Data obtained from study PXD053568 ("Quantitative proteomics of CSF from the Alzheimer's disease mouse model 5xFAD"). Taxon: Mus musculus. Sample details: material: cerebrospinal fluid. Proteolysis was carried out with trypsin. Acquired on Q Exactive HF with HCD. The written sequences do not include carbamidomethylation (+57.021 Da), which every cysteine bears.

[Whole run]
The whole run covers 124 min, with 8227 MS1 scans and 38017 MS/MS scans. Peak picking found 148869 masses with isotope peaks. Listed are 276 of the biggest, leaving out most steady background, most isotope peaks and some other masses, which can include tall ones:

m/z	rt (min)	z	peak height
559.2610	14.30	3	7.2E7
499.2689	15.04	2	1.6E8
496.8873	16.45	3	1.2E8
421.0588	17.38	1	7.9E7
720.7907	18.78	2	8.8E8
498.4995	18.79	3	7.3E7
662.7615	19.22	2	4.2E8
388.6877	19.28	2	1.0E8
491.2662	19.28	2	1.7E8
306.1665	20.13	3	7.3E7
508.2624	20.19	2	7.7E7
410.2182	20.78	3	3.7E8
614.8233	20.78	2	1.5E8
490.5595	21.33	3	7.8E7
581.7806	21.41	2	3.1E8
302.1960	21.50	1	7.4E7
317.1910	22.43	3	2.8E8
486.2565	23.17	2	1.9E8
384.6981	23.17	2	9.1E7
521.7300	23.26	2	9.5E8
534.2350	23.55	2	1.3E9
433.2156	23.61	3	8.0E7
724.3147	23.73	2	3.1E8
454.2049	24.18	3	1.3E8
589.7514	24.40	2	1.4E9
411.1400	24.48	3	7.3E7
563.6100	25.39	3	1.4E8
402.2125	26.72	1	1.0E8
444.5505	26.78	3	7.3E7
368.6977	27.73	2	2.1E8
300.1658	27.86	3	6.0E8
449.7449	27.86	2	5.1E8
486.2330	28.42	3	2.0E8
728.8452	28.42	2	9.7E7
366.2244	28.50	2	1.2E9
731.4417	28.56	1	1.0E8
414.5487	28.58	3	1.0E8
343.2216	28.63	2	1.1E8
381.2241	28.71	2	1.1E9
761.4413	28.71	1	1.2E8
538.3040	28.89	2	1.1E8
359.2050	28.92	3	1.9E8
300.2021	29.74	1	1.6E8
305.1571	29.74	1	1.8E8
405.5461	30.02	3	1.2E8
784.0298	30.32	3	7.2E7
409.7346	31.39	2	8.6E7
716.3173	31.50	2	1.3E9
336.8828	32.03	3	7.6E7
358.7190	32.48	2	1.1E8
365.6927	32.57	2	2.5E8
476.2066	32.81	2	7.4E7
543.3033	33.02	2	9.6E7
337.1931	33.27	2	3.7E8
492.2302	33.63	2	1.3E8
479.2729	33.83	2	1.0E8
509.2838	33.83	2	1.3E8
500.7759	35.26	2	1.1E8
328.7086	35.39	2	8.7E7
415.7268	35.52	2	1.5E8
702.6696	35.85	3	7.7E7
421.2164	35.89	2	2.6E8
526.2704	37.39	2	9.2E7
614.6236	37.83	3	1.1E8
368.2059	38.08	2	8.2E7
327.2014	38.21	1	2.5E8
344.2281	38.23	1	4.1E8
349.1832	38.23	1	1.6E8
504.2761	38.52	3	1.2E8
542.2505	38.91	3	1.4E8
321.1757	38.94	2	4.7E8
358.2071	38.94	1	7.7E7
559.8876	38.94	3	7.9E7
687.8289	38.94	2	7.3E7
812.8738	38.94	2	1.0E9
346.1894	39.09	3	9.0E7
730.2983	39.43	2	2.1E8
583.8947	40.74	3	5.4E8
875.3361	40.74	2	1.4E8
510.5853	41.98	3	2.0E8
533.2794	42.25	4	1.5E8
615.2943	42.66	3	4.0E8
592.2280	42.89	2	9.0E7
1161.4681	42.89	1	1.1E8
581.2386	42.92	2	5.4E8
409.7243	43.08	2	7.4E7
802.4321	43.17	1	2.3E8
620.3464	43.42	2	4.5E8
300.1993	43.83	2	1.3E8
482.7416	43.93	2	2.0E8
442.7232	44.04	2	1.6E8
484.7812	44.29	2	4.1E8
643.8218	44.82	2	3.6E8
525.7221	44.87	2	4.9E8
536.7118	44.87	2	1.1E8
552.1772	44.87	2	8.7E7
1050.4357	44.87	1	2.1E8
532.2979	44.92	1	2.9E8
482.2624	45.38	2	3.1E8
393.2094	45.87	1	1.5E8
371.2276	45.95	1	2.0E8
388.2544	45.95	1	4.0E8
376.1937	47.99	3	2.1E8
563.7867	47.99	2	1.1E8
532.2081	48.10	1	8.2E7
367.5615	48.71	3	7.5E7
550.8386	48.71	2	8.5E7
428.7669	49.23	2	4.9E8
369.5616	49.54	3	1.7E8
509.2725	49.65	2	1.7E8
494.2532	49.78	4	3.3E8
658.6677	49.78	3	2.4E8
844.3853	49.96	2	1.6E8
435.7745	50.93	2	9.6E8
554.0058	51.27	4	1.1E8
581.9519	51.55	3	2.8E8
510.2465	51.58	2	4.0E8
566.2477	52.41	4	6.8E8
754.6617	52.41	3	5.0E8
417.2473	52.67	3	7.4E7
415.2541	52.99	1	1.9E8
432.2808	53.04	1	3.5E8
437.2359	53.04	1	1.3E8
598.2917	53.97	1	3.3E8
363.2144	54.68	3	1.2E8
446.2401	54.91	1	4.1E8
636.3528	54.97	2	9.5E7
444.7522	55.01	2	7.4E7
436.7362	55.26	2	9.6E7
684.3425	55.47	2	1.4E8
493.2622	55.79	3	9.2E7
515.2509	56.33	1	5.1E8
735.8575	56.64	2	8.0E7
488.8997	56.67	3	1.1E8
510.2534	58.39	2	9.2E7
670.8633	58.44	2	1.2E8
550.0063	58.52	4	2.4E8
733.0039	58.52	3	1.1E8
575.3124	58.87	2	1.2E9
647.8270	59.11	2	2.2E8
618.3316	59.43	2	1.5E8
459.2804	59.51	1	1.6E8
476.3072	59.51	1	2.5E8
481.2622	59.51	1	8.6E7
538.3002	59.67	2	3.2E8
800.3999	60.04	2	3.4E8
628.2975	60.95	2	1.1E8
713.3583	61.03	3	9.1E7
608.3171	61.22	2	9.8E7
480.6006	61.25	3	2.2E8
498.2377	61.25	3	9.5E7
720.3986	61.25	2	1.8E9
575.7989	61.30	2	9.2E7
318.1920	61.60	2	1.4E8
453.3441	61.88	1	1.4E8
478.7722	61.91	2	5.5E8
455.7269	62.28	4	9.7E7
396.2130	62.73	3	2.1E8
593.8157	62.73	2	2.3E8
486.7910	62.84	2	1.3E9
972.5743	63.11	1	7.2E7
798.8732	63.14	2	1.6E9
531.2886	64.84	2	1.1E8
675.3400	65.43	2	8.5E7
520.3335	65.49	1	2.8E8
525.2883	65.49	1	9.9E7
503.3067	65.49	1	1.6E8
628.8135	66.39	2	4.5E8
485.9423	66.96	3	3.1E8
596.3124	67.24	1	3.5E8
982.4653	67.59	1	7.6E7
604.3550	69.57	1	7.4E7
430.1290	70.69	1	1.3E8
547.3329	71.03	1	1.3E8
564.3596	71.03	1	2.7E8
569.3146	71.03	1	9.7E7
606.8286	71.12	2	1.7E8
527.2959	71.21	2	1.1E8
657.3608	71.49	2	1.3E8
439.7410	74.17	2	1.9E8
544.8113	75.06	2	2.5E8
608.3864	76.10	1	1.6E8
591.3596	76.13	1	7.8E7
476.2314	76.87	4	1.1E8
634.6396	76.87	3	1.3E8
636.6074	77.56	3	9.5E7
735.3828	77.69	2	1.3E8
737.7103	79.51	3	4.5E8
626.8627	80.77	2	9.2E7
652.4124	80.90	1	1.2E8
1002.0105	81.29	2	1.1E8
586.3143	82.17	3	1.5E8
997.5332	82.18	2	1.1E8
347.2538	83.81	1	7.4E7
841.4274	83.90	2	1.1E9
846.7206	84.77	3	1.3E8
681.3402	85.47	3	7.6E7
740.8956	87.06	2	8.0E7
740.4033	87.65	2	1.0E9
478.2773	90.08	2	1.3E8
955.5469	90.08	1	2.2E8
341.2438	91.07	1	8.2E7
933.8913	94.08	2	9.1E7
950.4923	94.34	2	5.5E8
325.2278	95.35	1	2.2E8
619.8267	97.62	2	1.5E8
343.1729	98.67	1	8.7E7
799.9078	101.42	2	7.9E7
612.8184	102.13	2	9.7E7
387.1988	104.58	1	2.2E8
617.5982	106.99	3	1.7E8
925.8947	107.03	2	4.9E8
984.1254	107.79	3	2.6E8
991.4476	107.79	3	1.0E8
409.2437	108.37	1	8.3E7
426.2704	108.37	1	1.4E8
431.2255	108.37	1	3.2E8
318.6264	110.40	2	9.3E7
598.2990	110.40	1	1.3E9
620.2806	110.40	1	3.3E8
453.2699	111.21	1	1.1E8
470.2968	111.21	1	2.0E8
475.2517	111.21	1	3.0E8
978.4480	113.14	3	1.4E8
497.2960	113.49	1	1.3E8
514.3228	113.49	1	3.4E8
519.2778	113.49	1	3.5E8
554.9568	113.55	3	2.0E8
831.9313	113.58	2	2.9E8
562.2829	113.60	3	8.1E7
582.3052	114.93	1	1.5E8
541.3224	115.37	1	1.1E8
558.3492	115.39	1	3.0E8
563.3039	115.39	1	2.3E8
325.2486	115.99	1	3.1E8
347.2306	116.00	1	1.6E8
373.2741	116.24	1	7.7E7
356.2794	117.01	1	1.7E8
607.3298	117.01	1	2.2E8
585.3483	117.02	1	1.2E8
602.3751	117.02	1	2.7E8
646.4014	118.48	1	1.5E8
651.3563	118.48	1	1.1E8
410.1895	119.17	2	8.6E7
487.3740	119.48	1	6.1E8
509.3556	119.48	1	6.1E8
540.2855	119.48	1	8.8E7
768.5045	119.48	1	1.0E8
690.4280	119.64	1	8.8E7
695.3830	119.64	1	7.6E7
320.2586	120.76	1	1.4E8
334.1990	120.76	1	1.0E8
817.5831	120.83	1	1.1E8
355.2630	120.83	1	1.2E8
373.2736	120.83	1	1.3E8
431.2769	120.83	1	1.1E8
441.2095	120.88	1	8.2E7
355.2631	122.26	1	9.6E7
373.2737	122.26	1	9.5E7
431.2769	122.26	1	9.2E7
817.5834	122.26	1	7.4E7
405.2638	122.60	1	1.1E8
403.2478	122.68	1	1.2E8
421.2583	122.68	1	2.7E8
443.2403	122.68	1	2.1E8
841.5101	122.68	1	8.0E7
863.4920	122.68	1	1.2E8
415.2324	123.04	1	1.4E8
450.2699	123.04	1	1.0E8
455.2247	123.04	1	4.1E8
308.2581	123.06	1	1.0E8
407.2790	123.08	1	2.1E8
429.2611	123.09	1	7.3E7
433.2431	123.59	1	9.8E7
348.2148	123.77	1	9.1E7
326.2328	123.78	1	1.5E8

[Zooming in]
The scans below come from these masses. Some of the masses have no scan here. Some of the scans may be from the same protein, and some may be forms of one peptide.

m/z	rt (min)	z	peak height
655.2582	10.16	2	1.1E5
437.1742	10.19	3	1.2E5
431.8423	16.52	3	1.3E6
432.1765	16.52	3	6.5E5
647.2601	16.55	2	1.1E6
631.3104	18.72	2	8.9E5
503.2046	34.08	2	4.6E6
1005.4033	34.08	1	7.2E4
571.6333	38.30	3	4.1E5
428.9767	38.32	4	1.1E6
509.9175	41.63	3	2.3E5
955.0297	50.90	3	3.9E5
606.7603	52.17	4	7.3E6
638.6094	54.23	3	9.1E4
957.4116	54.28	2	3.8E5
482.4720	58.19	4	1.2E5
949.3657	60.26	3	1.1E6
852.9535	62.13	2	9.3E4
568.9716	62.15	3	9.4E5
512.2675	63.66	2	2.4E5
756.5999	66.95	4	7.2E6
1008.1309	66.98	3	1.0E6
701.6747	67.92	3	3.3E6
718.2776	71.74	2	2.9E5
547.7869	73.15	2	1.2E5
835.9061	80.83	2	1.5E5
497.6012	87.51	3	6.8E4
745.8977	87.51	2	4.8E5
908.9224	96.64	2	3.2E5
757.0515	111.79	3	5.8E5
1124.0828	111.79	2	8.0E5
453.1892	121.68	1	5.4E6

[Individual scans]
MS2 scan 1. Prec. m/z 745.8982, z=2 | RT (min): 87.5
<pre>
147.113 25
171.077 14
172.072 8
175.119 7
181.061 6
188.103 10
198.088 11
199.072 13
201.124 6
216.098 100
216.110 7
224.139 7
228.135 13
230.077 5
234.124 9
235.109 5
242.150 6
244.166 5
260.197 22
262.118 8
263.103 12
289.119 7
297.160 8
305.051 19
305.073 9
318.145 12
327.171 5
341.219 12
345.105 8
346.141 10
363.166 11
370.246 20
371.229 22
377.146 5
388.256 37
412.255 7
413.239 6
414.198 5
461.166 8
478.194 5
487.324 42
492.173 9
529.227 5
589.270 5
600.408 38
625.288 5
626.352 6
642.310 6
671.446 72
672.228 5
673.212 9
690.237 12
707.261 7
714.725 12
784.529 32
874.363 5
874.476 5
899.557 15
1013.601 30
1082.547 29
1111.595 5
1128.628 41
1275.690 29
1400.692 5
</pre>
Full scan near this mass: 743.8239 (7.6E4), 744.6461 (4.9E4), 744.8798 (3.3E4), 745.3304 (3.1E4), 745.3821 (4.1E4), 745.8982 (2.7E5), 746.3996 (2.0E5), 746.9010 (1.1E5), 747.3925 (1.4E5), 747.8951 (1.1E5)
Matched peaks: 147.113 -> y1+; 260.197 -> y2+; 388.256 -> y3+; 487.324 -> y4+; 600.408 -> y5+; 671.446 -> y6+; 784.529 -> y7+; 899.557 -> y8+; 1013.601 -> y9+; 1128.628 -> y10+; 1275.690 -> y11+; 216.098 -> b2+; 363.166 -> b3+; 478.194 -> b4+; 707.261 -> b6+; 370.246 -> y3-H2O+; 371.229 -> y3-NH3+; 1111.595 -> y10-NH3+; 198.088 -> b2-H2O+; 199.072 -> b2-NH3+; 346.141 -> b3-NH3+; 461.166 -> b4-NH3+; 690.237 -> b6-NH3+; 874.363 -> b8-NH3+; 188.103 -> a2+; 228.135 -> VQ internal; 230.077 -> DN internal; 234.124 -> NF-CO internal; 235.109 -> FD-CO internal; 242.150 -> QL internal; 262.118 -> NF internal; 263.103 -> FD internal; 341.219 -> LVQ internal; 345.105 -> DND internal; 377.146 -> NFD internal; 412.255 -> ALVQ internal; 413.239 -> DIAL internal; 414.198 -> NDIA internal; 492.173 -> FDND internal
Best candidate: TNFDNDIALVQLK [99%]

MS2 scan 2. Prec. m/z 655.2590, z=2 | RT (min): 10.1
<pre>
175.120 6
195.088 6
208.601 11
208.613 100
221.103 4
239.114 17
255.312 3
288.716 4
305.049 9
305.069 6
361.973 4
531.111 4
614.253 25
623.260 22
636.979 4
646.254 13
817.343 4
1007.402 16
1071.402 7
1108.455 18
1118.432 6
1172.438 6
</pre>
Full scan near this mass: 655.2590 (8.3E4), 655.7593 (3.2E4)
Matched peaks: 175.120 -> y1+; 1071.402 -> y8+; 1172.438 -> y9+; 239.114 -> b2+; 1007.402 -> y8-CH4SO+; 1108.455 -> y9-CH4SO+; 221.103 -> b2-H2O+; 623.260 -> precursor-CH4SO++; 646.254 -> precursor-H2O++
Best candidate: HTCM[Oxidation]ENSVCR [90%]

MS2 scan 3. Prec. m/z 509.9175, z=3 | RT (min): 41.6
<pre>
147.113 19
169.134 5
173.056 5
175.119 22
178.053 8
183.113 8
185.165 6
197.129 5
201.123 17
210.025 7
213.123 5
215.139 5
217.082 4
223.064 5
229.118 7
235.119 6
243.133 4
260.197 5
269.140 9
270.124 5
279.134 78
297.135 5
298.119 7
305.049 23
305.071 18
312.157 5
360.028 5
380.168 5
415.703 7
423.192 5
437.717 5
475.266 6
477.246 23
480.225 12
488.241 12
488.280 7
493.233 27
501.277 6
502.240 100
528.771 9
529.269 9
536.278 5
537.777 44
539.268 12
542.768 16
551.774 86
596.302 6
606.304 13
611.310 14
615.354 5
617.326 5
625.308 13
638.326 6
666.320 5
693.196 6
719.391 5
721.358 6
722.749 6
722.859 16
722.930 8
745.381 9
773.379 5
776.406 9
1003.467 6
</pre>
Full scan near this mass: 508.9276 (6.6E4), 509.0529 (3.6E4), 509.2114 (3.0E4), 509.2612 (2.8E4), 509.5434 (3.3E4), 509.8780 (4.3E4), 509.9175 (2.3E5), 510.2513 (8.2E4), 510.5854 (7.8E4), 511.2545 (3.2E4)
Matched peaks: 279.134 -> y2+; 539.268 -> b5+; 773.379 -> b7+; 437.717 -> b8++; 1003.467 -> b9+; 502.240 -> b9++; 551.774 -> b10++; 625.308 -> b11++; 493.233 -> b9-H2O++; 542.768 -> b10-H2O++; 745.381 -> a7+; 201.123 -> EV-CO internal; 229.118 -> EV internal; 235.119 -> PH internal
Best candidate: SGTHRPHTEVFPY [99%]

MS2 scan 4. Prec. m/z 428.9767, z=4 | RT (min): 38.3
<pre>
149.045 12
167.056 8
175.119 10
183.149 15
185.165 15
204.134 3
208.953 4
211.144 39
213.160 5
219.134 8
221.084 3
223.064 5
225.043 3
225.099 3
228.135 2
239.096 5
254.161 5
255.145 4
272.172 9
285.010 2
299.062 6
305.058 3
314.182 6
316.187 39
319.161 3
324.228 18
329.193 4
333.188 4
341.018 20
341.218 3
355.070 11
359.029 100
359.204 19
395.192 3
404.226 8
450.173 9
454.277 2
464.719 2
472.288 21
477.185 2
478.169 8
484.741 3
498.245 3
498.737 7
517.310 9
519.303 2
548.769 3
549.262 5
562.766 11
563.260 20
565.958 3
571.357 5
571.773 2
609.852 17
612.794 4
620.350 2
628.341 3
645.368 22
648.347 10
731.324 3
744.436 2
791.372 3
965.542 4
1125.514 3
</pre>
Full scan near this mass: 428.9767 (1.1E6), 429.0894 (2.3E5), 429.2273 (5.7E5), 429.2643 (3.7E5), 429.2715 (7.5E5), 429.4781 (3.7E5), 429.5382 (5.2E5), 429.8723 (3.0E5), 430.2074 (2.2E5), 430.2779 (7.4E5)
Matched peaks: 175.119 -> y1+; 272.172 -> y2+; 359.204 -> y3+; 472.288 -> y4+; 571.357 -> y5+; 965.542 -> y9+; 609.852 -> y11++; 571.773 -> b11++; 254.161 -> y2-H2O+; 255.145 -> y2-NH3+; 454.277 -> y4-H2O+; 228.135 -> y4-NH3++; 477.185 -> b5-H2O+; 478.169 -> b5-NH3+; 239.096 -> b5-H2O++; 731.324 -> b7-NH3+; 498.245 -> b10-H2O++; 498.737 -> b10-NH3++; 1125.514 -> b11-NH3+; 562.766 -> b11-H2O++; 563.260 -> b11-NH3++; 612.794 -> b12-NH3++; 395.192 -> PPAE internal; 519.303 -> PRPPA internal; 648.347 -> PRPPAE internal
Best candidate: QGDGHPRPPAEVLSPR [90%]

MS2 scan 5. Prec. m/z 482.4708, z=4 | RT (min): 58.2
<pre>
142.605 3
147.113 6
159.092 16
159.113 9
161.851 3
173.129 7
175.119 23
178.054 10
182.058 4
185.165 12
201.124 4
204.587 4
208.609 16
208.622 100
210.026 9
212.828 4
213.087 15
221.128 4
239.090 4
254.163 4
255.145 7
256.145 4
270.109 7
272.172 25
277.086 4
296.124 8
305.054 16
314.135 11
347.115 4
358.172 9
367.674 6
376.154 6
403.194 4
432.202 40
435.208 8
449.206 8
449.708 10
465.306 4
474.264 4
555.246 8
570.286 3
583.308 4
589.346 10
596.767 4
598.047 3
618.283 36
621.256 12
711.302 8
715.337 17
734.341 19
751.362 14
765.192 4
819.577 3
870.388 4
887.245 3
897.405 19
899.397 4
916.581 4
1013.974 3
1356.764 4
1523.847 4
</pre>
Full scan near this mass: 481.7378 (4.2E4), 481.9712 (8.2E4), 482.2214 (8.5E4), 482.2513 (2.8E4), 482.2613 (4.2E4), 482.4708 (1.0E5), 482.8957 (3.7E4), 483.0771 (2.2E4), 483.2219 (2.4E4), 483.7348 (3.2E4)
Matched peaks: 175.119 -> y1+; 272.172 -> y2+; 432.202 -> y3+; 618.283 -> y4+; 715.337 -> y5+; 358.172 -> y5++; 621.256 -> b5+; 734.341 -> b6+; 367.674 -> b6++; 897.405 -> b7+; 449.206 -> b7++; 555.246 -> b9++; 254.163 -> y2-H2O+; 255.145 -> y2-NH3+; 596.767 -> b10-H2O++; 159.113 -> a2+; 213.087 -> PD internal; 296.124 -> PDT-H2O internal; 314.135 -> PDT internal; 347.115 -> WC internal; 376.154 -> YPD internal; 159.092 -> W immonium; 449.708 -> b7++ isotope
Best candidate: SVHCHLYPDTPWCPR isolated at M+2 [99%]

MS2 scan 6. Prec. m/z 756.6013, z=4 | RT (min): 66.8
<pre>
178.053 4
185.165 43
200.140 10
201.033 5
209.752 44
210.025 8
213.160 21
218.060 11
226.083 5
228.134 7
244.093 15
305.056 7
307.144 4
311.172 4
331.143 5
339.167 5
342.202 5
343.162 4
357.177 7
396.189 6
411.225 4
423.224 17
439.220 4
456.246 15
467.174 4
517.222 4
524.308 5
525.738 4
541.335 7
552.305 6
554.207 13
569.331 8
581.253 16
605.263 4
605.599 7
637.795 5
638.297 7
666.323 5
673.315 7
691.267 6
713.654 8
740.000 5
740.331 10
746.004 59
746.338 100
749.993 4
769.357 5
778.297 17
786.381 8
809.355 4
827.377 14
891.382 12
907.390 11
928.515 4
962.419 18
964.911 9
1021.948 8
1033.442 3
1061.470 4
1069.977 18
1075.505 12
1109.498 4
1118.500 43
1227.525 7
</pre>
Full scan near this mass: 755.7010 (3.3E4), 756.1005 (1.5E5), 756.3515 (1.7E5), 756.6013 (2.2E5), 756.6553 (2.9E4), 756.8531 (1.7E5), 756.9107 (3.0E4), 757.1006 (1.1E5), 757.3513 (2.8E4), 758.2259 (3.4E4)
Matched peaks: 307.144 -> y2+; 467.174 -> y3+; 554.207 -> y4+; 691.267 -> y5+; 778.297 -> y6+; 891.382 -> y7+; 962.419 -> y8+; 1075.505 -> y9+; 827.377 -> y14++; 907.390 -> y15++; 605.263 -> y15+++; 964.911 -> y16++; 1069.977 -> y18++; 713.654 -> y18+++; 1118.500 -> y19++; 746.004 -> y19+++; 213.160 -> b2+; 342.202 -> b3+; 456.246 -> b4+; 569.331 -> b5+; 786.381 -> b7+; 1061.470 -> y18-NH3++; 1109.498 -> y19-H2O++; 439.220 -> b4-NH3+; 552.305 -> b5-NH3+; 769.357 -> b7-NH3+; 185.165 -> a2+; 541.335 -> a5+; 200.140 -> NI-CO internal; 218.060 -> GC internal; 226.083 -> EN-H2O internal; 228.134 -> NI internal; 244.093 -> EN internal; 331.143 -> IGC internal; 339.167 -> ENI-H2O internal; 343.162 -> VEN internal; 357.177 -> ENI internal; 423.224 -> PPLD internal; 605.599 -> y15+++ isotope; 746.338 -> y19+++ isotope
Best candidate: LVENIGCPPLDCPESHQIALSHSCCK isolated at M+2 [99%]

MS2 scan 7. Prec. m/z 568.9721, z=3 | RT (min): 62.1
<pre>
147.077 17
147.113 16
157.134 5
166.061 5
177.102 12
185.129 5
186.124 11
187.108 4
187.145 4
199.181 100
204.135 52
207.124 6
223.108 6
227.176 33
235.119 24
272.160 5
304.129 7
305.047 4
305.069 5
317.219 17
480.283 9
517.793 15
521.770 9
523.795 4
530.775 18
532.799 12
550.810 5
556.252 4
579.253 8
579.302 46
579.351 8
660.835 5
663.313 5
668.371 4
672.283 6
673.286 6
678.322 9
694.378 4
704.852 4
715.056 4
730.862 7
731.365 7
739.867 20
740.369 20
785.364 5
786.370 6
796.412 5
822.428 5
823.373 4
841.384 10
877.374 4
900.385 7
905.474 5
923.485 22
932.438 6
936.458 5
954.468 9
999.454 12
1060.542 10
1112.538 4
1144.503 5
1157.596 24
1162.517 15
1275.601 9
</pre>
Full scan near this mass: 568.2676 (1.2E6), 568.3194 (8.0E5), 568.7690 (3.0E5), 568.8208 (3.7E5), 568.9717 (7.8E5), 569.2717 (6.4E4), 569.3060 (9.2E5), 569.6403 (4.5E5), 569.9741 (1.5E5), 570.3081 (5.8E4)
Matched peaks: 147.113 -> y1+; 204.135 -> y2+; 317.219 -> y3+; 480.283 -> y4+; 579.351 -> y5+; 694.378 -> y6+; 923.485 -> y8+; 1060.542 -> y9+; 530.775 -> y9++; 1157.596 -> y10+; 579.302 -> y10++; 660.835 -> y11++; 739.867 -> y13++; 796.412 -> y14++; 227.176 -> b2+; 186.124 -> y2-H2O+; 187.108 -> y2-NH3+; 905.474 -> y8-H2O+; 521.770 -> y9-H2O++; 730.862 -> y13-H2O++; 199.181 -> a2+; 157.134 -> LA-CO internal; 185.129 -> LA internal; 207.124 -> PH-CO internal; 235.119 -> PH internal; 272.160 -> LAS internal; 579.253 -> PHTQD internal; 678.322 -> PHTQDV internal; 731.365 -> y13-H2O++ isotope; 740.369 -> y13++ isotope
Best candidate: LLASYPHTQDVYIGK [99%]

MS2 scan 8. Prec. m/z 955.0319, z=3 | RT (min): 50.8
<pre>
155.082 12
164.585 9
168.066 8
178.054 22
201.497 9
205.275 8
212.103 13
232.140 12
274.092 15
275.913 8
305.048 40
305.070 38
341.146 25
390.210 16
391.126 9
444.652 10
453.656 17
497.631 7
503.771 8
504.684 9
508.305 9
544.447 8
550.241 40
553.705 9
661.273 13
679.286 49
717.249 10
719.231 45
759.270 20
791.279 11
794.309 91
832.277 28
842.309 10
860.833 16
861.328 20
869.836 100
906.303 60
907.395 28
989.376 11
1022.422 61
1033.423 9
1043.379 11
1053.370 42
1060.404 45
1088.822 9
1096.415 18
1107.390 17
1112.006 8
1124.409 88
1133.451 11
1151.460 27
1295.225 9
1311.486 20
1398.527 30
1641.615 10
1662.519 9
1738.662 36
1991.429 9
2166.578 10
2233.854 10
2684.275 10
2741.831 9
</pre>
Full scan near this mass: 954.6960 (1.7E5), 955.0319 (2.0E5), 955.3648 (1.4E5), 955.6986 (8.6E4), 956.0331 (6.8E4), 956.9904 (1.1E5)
Matched peaks: 232.140 -> y2+; 390.210 -> y4+; 550.241 -> y5+; 679.286 -> y6+; 794.309 -> y7+; 907.395 -> y8+; 1022.422 -> y9+; 1151.460 -> y10+; 1311.486 -> y11+; 1398.527 -> y12+; 1641.615 -> y15+; 1738.662 -> y16+; 869.836 -> y16++; 759.270 -> b7+; 906.303 -> b8+; 453.656 -> b8++; 1053.370 -> b9+; 1124.409 -> b10+; 661.273 -> y6-H2O+; 1133.451 -> y10-H2O+; 860.833 -> y16-H2O++; 861.328 -> y16-NH3++; 842.309 -> b8-CH4SO+; 444.652 -> b8-H2O++; 989.376 -> b9-CH4SO+; 1107.390 -> b10-NH3+; 553.705 -> b10-H2O++; 1096.415 -> a10+; 155.082 -> PG internal; 212.103 -> PGG internal; 341.146 -> PGGE internal
Best candidate: DGYHDNGM[Oxidation]FAPGGESCEDIDECGTGR isolated at M+1 [98%]

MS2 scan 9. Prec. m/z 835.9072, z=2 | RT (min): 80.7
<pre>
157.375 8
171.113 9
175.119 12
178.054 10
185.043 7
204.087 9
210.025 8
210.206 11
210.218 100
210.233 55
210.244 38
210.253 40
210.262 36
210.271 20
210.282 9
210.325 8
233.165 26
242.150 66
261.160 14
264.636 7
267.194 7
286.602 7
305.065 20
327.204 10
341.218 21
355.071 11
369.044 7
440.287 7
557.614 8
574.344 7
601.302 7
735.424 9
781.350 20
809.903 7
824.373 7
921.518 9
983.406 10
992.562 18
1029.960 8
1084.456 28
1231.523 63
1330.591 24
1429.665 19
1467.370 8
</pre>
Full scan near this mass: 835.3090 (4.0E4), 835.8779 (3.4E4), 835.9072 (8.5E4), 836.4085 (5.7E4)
Matched peaks: 175.119 -> y1+; 781.350 -> y6+; 983.406 -> y8+; 1084.456 -> y9+; 1231.523 -> y10+; 1330.591 -> y11+; 1429.665 -> y12+; 242.150 -> b2+; 341.218 -> b3+; 440.287 -> b4+; 327.204 -> QVV internal
Best candidate: LQVVFTSDFSNEER [99%]

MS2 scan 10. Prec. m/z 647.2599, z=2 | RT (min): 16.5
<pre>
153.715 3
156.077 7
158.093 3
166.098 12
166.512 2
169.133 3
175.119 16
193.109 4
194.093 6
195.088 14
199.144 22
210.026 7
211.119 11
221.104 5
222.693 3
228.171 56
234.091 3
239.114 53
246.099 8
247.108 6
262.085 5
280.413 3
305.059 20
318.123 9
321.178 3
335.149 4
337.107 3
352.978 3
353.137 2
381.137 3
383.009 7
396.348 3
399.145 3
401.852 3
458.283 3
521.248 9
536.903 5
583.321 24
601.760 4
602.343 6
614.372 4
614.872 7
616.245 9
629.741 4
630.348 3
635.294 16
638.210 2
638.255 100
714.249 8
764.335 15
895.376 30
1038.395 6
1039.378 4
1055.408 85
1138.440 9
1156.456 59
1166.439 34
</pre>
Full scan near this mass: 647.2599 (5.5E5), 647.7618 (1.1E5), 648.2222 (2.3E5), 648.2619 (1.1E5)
Against scan 2, this peptide measures about 16.00 Da lighter. Shared peaks include scan 2's b2+ and y1+. Moved by the same mass: that scan's y8+ to 1055.408, y9+ to 1156.456.
Matched peaks: 175.119 -> y1+; 335.149 -> y2+; 521.248 -> y4+; 635.294 -> y5+; 764.335 -> y6+; 895.376 -> y7+; 1055.408 -> y8+; 1156.456 -> y9+; 239.114 -> b2+; 399.145 -> b3+; 158.093 -> y1-NH3+; 318.123 -> y2-NH3+; 1138.440 -> y9-H2O+; 221.104 -> b2-H2O+; 381.137 -> b3-H2O+; 211.119 -> a2+; 638.255 -> precursor-H2O++; 234.091 -> TC-CO internal; 262.085 -> TC internal
Best candidate: HTCMENSVCR [99%]

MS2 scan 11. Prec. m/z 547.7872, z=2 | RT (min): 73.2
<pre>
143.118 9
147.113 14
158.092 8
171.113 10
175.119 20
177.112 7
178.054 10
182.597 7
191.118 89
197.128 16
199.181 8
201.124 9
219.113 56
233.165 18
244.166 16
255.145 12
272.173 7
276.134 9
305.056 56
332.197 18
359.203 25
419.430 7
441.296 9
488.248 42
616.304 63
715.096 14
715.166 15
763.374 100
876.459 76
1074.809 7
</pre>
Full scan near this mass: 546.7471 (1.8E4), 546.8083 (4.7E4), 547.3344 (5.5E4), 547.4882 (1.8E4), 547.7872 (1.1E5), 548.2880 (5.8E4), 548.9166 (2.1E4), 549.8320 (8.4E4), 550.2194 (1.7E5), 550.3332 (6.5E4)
Matched peaks: 175.119 -> y1+; 272.173 -> y2+; 359.203 -> y3+; 488.248 -> y4+; 616.304 -> y5+; 763.374 -> y6+; 876.459 -> y7+; 219.113 -> b2+; 332.197 -> b3+; 158.092 -> y1-NH3+; 255.145 -> y2-NH3+; 191.118 -> a2+; 276.134 -> FQ internal
Best candidate: AFLFQESPR [99%]

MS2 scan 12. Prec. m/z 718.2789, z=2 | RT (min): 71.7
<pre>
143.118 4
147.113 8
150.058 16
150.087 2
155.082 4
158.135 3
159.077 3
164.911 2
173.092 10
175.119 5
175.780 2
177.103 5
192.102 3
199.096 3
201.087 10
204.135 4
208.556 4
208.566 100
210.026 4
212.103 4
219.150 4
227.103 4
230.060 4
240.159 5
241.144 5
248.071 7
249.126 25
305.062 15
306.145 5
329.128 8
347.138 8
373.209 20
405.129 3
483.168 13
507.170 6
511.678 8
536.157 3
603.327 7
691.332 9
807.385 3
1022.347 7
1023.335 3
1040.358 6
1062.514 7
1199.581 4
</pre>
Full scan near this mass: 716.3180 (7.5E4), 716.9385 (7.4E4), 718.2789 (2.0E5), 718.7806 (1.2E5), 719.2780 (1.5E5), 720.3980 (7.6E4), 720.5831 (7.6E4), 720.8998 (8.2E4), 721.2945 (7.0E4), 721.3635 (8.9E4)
Matched peaks: 150.058 -> y1+; 249.126 -> y2+; 248.071 -> b2+; 347.138 -> b3+; 507.170 -> b4+; 1040.358 -> b9+; 230.060 -> b2-H2O+; 329.128 -> b3-H2O+; 1022.347 -> b9-H2O+; 1023.335 -> b9-NH3+; 306.145 -> TGF internal; 536.157 -> CSCQ internal
Best candidate: CSVCSCQTGFVM [99%]

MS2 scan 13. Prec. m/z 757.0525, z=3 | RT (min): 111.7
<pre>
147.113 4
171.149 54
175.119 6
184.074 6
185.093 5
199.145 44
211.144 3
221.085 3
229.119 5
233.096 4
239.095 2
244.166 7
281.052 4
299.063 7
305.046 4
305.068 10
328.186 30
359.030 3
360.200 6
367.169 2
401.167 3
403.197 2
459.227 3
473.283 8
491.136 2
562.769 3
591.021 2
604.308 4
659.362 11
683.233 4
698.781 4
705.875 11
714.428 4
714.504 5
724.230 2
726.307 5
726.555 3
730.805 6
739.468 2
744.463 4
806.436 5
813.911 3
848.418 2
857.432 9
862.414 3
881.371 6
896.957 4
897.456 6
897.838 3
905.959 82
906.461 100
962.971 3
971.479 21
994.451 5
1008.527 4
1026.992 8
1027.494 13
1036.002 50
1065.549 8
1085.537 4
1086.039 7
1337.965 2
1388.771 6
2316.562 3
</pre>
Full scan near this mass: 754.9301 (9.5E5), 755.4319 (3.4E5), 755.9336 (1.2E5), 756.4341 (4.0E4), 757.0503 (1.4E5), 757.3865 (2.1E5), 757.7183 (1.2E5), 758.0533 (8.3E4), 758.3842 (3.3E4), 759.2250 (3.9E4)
Matched peaks: 175.119 -> y1+; 360.200 -> y3+; 473.283 -> y4+; 659.362 -> y5+; 806.436 -> y6+; 1008.527 -> y8+; 1065.549 -> y9+; 1388.771 -> y12+; 813.911 -> y14++; 857.432 -> y15++; 905.959 -> y16++; 971.479 -> y17++; 1036.002 -> y18++; 1085.537 -> y19++; 199.145 -> b2+; 328.186 -> b3+; 459.227 -> b4+; 881.371 -> b8+; 994.451 -> b9+; 896.957 -> y16-H2O++; 962.971 -> y17-NH3++; 1026.992 -> y18-H2O++; 1027.494 -> y18-NH3++; 171.149 -> a2+; 185.093 -> PS internal; 211.144 -> LP internal; 229.119 -> VE internal; 897.456 -> y16-H2O++ isotope; 906.461 -> y16++ isotope; 1086.039 -> y19++ isotope
Best candidate: VVEMPSTDLPLGTTFWLGQR, carrying a sodium ion in place of a proton (+21.982 Da) at an undetermined site [90%]

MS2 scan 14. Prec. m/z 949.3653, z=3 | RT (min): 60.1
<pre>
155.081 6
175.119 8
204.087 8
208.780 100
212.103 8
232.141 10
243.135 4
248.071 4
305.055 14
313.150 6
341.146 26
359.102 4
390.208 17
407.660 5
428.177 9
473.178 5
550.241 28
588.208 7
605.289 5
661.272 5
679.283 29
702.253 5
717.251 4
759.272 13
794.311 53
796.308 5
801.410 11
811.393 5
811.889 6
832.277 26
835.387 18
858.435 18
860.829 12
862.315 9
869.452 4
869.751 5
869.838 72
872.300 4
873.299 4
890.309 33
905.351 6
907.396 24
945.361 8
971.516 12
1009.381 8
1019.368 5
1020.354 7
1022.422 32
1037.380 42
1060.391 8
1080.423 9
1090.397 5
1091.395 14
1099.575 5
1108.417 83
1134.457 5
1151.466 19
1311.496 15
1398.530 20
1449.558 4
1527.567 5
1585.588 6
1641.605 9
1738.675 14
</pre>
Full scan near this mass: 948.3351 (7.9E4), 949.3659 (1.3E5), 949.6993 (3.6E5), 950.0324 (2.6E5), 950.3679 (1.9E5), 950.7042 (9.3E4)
Matched peaks: 175.119 -> y1+; 232.141 -> y2+; 390.208 -> y4+; 550.241 -> y5+; 679.283 -> y6+; 794.311 -> y7+; 907.396 -> y8+; 1022.422 -> y9+; 1151.466 -> y10+; 1311.496 -> y11+; 1398.530 -> y12+; 1527.567 -> y13+; 1641.605 -> y15+; 1738.675 -> y16+; 869.838 -> y16++; 905.351 -> y17++; 473.178 -> b4+; 588.208 -> b5+; 702.253 -> b6+; 759.272 -> b7+; 890.309 -> b8+; 1037.380 -> b9+; 1108.417 -> b10+; 661.272 -> y6-H2O+; 860.829 -> y16-H2O++; 872.300 -> b8-H2O+; 1019.368 -> b9-H2O+; 1020.354 -> b9-NH3+; 1090.397 -> b10-H2O+; 1091.395 -> b10-NH3+; 862.315 -> a8+; 1009.381 -> a9+; 1080.423 -> a10+; 155.081 -> PG internal; 212.103 -> PGG internal; 248.071 -> SC internal; 341.146 -> PGGE internal; 428.177 -> PGGES internal; 873.299 -> b8-H2O+ isotope
Best candidate: DGYHDNGMFAPGGESCEDIDECGTGR [99%]

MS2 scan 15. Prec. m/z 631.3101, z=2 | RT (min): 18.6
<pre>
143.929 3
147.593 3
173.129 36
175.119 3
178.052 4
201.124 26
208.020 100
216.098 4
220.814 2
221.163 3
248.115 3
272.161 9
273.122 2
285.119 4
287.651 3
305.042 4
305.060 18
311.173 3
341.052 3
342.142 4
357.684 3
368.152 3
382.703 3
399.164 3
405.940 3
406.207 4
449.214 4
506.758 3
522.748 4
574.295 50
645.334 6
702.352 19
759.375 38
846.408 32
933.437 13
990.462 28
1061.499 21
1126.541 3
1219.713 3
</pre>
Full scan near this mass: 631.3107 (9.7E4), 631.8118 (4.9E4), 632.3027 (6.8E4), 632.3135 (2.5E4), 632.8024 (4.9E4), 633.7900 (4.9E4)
Matched peaks: 175.119 -> y1+; 406.207 -> y4+; 574.295 -> y6+; 645.334 -> y7+; 702.352 -> y8+; 759.375 -> y9+; 846.408 -> y10+; 933.437 -> y11+; 990.462 -> y12+; 1061.499 -> y13+; 201.124 -> b2+; 272.161 -> b3+; 311.173 -> b4-H2O+; 173.129 -> a2+; 216.098 -> AGS internal; 273.122 -> SGGA internal
Best candidate: SLAGSSGGAPASGSR [99%]

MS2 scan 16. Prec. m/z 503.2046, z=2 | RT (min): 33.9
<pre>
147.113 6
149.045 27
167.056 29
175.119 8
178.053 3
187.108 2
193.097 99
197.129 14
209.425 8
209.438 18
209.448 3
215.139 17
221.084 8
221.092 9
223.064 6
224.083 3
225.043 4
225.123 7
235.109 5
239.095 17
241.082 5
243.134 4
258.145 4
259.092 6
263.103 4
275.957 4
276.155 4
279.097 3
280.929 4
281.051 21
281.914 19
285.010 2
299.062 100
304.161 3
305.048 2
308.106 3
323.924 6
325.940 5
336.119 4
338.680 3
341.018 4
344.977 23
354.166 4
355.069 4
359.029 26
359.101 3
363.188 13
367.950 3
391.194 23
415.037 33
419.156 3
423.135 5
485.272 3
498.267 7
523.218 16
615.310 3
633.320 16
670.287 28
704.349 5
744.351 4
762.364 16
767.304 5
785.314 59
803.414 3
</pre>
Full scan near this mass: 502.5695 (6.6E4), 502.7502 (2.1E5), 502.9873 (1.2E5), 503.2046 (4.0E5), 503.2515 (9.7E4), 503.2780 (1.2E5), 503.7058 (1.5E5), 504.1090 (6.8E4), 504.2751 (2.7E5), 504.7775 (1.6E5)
Matched peaks: 147.113 -> y1+; 276.155 -> y2+; 363.188 -> y3+; 523.218 -> y4+; 670.287 -> y5+; 785.314 -> y6+; 221.092 -> b2+; 336.119 -> b3+; 258.145 -> y2-H2O+; 767.304 -> y6-H2O+; 193.097 -> a2+; 423.135 -> DFC internal
Best candidate: GYDFCSEK [99%]

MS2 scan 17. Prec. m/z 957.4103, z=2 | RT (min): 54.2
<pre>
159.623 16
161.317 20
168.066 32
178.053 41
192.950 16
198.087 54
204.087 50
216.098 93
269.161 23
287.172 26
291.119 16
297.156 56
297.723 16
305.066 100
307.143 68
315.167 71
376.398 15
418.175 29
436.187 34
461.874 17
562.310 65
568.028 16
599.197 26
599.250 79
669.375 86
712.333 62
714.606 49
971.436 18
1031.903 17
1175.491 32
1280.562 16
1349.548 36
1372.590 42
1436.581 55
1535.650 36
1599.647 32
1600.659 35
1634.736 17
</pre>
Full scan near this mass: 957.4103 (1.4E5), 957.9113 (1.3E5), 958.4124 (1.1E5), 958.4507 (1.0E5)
Matched peaks: 307.143 -> y2+; 436.187 -> y3+; 599.250 -> y4+; 712.333 -> y5+; 971.436 -> y7+; 1175.491 -> y9+; 1349.548 -> y11+; 1436.581 -> y12+; 1599.647 -> y13+; 216.098 -> b2+; 315.167 -> b3+; 418.175 -> y3-H2O+; 1372.590 -> y12-CH4SO+; 1535.650 -> y13-CH4SO+; 198.087 -> b2-H2O+; 297.156 -> b3-H2O+; 287.172 -> a3+; 1600.659 -> y13+ isotope
Best candidate: NTVYSSSGM[Oxidation]CVLYECK [99%]

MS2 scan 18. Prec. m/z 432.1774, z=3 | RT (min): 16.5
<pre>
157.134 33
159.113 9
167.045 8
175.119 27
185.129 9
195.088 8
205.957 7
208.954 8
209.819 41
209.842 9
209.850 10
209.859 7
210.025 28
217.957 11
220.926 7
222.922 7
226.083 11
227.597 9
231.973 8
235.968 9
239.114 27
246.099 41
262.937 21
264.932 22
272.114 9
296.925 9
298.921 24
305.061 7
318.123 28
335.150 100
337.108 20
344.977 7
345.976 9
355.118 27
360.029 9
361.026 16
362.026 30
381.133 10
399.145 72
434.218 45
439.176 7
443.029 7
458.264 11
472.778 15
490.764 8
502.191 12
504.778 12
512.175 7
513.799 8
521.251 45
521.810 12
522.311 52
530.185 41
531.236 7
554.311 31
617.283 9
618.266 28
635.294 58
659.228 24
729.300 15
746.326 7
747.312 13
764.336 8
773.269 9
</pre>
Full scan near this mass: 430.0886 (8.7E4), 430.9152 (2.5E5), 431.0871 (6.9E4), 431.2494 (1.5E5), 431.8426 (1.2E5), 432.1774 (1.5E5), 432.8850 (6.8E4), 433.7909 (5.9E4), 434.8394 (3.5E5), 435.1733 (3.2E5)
Matched peaks: 175.119 -> y1+; 335.150 -> y2+; 434.218 -> y3+; 521.251 -> y4+; 635.294 -> y5+; 764.336 -> y6+; 239.114 -> b2+; 399.145 -> b3+; 530.185 -> b4+; 659.228 -> b5+; 773.269 -> b6+; 318.123 -> y2-NH3+; 617.283 -> y5-H2O+; 618.266 -> y5-NH3+; 746.326 -> y6-H2O+; 747.312 -> y6-NH3+; 381.133 -> b3-H2O+; 512.175 -> b4-H2O+; 502.191 -> a4+
Best candidate: HTCMENSVCR isolated at M+1 [99%]

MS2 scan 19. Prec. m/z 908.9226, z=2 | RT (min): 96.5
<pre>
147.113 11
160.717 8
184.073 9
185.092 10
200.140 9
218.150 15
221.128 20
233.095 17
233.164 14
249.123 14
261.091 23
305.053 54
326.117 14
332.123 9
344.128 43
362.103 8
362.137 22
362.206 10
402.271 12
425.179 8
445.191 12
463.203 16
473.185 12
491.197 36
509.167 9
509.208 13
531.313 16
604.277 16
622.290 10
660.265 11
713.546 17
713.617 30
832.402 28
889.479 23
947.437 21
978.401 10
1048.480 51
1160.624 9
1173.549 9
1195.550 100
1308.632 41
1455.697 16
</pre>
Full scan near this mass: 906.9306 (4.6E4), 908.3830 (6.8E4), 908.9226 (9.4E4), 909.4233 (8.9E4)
Matched peaks: 147.113 -> y1+; 218.150 -> y2+; 402.271 -> y4+; 531.313 -> y5+; 832.402 -> y8+; 947.437 -> y9+; 1048.480 -> y10+; 1195.550 -> y11+; 1308.632 -> y12+; 1455.697 -> y13+; 261.091 -> b2+; 362.137 -> b3+; 509.208 -> b4+; 622.290 -> b5+; 200.140 -> y2-H2O+; 344.128 -> b3-H2O+; 491.197 -> b4-H2O+; 604.277 -> b5-H2O+; 233.095 -> a2+; 221.128 -> TF-CO internal; 249.123 -> TF internal; 362.206 -> TFI internal
Best candidate: EMTFIFTDGEDEALAK [99%]

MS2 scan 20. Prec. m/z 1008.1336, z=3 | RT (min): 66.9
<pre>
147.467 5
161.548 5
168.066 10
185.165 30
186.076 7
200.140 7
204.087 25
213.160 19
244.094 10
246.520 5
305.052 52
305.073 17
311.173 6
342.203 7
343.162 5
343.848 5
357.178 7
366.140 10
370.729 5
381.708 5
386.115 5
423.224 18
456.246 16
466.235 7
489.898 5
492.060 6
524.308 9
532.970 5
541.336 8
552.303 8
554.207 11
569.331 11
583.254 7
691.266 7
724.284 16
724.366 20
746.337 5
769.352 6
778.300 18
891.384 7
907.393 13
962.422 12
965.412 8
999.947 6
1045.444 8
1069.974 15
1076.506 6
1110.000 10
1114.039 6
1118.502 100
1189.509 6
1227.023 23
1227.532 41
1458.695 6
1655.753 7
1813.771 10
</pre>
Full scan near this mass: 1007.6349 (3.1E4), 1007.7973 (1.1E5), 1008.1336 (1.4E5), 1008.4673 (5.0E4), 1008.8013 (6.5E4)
Matched peaks: 554.207 -> y4+; 691.266 -> y5+; 778.300 -> y6+; 891.384 -> y7+; 962.422 -> y8+; 1813.771 -> y15+; 907.393 -> y15++; 1069.974 -> y18++; 1118.502 -> y19++; 1227.023 -> y21++; 213.160 -> b2+; 342.203 -> b3+; 456.246 -> b4+; 569.331 -> b5+; 1189.509 -> y20-H2O++; 552.303 -> b5-NH3+; 769.352 -> b7-NH3+; 1114.039 -> b20-NH3++; 185.165 -> a2+; 541.336 -> a5+; 244.094 -> EN internal; 343.162 -> VEN internal; 357.178 -> ENI internal; 423.224 -> PPLD internal; 583.254 -> PPLDC internal; 1227.532 -> y21++ isotope
Best candidate: LVENIGCPPLDCPESHQIALSHSCCK isolated at M+1 [90%]

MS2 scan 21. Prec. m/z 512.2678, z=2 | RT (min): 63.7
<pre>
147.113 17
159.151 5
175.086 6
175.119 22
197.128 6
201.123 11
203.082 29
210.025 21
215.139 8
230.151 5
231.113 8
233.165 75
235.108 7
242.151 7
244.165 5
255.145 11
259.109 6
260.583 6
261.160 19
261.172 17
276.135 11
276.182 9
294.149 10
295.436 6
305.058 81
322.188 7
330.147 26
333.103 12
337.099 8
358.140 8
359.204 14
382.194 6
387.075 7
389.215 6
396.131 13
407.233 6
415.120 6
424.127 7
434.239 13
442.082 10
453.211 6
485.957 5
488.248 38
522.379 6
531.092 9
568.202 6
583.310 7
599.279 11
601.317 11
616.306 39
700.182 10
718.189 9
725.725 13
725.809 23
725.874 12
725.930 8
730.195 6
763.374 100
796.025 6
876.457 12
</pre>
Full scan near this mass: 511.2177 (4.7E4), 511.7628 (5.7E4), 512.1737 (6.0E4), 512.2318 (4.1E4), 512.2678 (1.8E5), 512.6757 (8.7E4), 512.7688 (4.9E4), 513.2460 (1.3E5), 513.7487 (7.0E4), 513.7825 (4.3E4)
Against scan 11, this peptide measures about 71.04 Da lighter. Recurring here: that scan's y1+, y3+, y4+, y5+, y6+ and y7+. Shifted by that mass: that scan's b3+ to 261.160 (b2+ here).
Matched peaks: 175.119 -> y1+; 359.204 -> y3+; 488.248 -> y4+; 616.306 -> y5+; 763.374 -> y6+; 382.194 -> y6++; 876.457 -> y7+; 261.160 -> b2+; 255.145 -> y2-NH3+; 599.279 -> y5-NH3+; 233.165 -> a2+
Best candidate: FLFQESPR [99%]

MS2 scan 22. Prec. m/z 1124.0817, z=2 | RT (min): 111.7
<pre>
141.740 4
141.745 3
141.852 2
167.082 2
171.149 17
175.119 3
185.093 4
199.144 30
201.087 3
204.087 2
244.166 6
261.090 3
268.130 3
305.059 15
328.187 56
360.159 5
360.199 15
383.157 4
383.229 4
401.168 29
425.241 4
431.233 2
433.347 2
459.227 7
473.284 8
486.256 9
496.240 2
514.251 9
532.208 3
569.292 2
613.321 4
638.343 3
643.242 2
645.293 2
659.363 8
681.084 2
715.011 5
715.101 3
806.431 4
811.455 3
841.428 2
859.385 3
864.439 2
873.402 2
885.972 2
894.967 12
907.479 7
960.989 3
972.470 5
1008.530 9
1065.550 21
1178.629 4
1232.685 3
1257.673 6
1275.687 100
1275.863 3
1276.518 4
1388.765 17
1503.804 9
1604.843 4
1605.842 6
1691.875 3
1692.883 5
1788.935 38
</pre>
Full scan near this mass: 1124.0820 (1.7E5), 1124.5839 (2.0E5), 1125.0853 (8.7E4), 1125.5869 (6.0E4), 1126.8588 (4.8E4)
Compared with scan 13, the neutral mass is about 21.99 Da lighter. Shared peaks include scan 13's y1+, y3+, y4+, y5+, y6+, y8+, y9+ and y12+. Moved by the same mass, divided by the ion's charge: scan 13's b8+ to 859.385, b9+ to 972.470, y16++ to 894.967.
Matched peaks: 175.119 -> y1+; 360.199 -> y3+; 473.284 -> y4+; 659.363 -> y5+; 806.431 -> y6+; 907.479 -> y7+; 1008.530 -> y8+; 1065.550 -> y9+; 1178.629 -> y10+; 1275.687 -> y11+; 638.343 -> y11++; 1388.765 -> y12+; 1503.804 -> y13+; 1604.843 -> y14+; 1691.875 -> y15+; 1788.935 -> y16+; 894.967 -> y16++; 199.144 -> b2+; 328.187 -> b3+; 459.227 -> b4+; 859.385 -> b8+; 972.470 -> b9+; 1257.673 -> y11-H2O+; 171.149 -> a2+; 431.233 -> a4+; 167.082 -> PS-H2O internal; 185.093 -> PS internal; 261.090 -> EM internal; 360.159 -> VEM internal; 401.168 -> PSTD internal; 514.251 -> PSTDL internal; 1605.842 -> y14+ isotope; 1692.883 -> y15+ isotope
Best candidate: VVEMPSTDLPLGTTFWLGQR [99%]

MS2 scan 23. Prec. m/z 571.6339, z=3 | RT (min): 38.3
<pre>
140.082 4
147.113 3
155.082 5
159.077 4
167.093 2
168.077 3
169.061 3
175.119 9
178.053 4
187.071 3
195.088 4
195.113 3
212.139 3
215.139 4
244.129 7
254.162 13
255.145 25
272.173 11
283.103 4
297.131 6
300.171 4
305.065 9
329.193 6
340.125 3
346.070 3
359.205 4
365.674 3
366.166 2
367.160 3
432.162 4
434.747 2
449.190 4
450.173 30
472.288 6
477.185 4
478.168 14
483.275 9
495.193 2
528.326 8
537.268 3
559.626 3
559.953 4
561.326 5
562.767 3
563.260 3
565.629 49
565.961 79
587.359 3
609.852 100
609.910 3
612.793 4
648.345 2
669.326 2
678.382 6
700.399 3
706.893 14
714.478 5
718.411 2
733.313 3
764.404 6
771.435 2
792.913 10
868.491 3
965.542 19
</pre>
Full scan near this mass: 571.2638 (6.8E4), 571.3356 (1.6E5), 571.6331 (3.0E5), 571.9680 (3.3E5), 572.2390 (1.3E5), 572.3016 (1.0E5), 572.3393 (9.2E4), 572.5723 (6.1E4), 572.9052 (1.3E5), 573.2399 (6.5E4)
The same neutral mass as scan 4, in a different charge state and at about the same time. Recurring here: scan 4's y1+, y2+, y3+, y4+, y9+ and y11++.
Matched peaks: 175.119 -> y1+; 272.173 -> y2+; 359.205 -> y3+; 472.288 -> y4+; 700.399 -> y6+; 771.435 -> y7+; 868.491 -> y8+; 434.747 -> y8++; 965.542 -> y9+; 483.275 -> y9++; 561.326 -> y10++; 609.852 -> y11++; 678.382 -> y12++; 706.893 -> y13++; 764.404 -> y14++; 792.913 -> y15++; 495.193 -> b5+; 254.162 -> y2-H2O+; 255.145 -> y2-NH3+; 168.077 -> b2-H2O+; 169.061 -> b2-NH3+; 283.103 -> b3-H2O+; 340.125 -> b4-H2O+; 477.185 -> b5-H2O+; 478.168 -> b5-NH3+; 365.674 -> b7-H2O++; 366.166 -> b7-NH3++; 562.767 -> b11-H2O++; 563.260 -> b11-NH3++; 612.793 -> b12-NH3++; 565.629 -> precursor-H2O+++; 565.961 -> precursor-NH3+++; 167.093 -> GH-CO internal; 195.088 -> GH internal; 195.113 -> PP internal; 648.345 -> PRPPAE internal
Best candidate: QGDGHPRPPAEVLSPR [99%]

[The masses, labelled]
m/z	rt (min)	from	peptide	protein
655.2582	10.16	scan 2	HTCM[Oxidation]ENSVCR	Nell2
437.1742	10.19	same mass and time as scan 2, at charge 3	HTCM[Oxidation]ENSVCR	Nell2
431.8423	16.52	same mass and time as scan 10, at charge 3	HTCMENSVCR	Nell2
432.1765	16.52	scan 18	HTCMENSVCR isolated at M+1	Nell2
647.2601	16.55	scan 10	HTCMENSVCR	Nell2
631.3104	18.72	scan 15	SLAGSSGGAPASGSR	Lfng
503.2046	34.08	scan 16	GYDFCSEK	Nell2
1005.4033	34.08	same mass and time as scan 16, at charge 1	GYDFCSEK	Nell2
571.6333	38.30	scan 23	QGDGHPRPPAEVLSPR	Lfng
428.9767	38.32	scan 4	QGDGHPRPPAEVLSPR	Lfng
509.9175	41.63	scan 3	SGTHRPHTEVFPY	Nell2
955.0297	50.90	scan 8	DGYHDNGM[Oxidation]FAPGGESCEDIDECGTGR isolated at M+1	Nell2
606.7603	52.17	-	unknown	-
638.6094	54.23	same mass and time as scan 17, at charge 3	NTVYSSSGM[Oxidation]CVLYECK	Nell2
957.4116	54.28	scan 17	NTVYSSSGM[Oxidation]CVLYECK	Nell2
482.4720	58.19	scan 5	SVHCHLYPDTPWCPR isolated at M+2	Lfng
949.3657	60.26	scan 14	DGYHDNGMFAPGGESCEDIDECGTGR	Nell2
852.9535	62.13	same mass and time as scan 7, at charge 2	LLASYPHTQDVYIGK	Lfng
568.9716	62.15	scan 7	LLASYPHTQDVYIGK	Lfng
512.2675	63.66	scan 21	FLFQESPR	Nell2
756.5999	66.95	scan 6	LVENIGCPPLDCPESHQIALSHSCCK isolated at M+2	Nell2
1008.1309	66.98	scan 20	LVENIGCPPLDCPESHQIALSHSCCK isolated at M+1	Nell2
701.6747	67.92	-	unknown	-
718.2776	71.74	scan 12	CSVCSCQTGFVM	Nell2
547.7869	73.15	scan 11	AFLFQESPR	Nell2
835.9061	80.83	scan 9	LQVVFTSDFSNEER	C1s1
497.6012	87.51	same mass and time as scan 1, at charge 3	TNFDNDIALVQLK	C1s1 (or a close relative)
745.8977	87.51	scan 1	TNFDNDIALVQLK	C1s1 (or a close relative)
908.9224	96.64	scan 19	EMTFIFTDGEDEALAK	Lfng
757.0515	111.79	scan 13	VVEMPSTDLPLGTTFWLGQR and a sodium ion in place of a proton (+21.982 Da), position not fixed by the fragments	Nell2
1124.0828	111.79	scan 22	VVEMPSTDLPLGTTFWLGQR	Nell2
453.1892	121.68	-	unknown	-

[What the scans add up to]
- Scans 1 and 9: 2 peptides of Complement C1s-1 subcomponent (C1s1, Q8CG14). These scans cover residues 106-119 and 524-536 of its 688 residues. 1 of the peptides could also come from a close relative.
- Scans 2, 3, 6, 8, 10, 11, 12, 13, 14, 16, 17, 18, 20, 21 and 22: 10 peptides of Protein kinase C-binding protein NELL2 (Nell2, Q61220). These scans cover residues 60-68, 134-146, 178-197, 350-365, 371-396, 400-417, 588-613 and 663-674 of its 819 residues.
- Scans 4, 5, 7, 15, 19 and 23: 5 peptides of Beta-1,3-N-acetylglucosaminyltransferase lunatic fringe (Lfng, O09010). These scans cover residues 44-58, 97-112, 142-157, 212-226 and 360-374 of its 378 residues.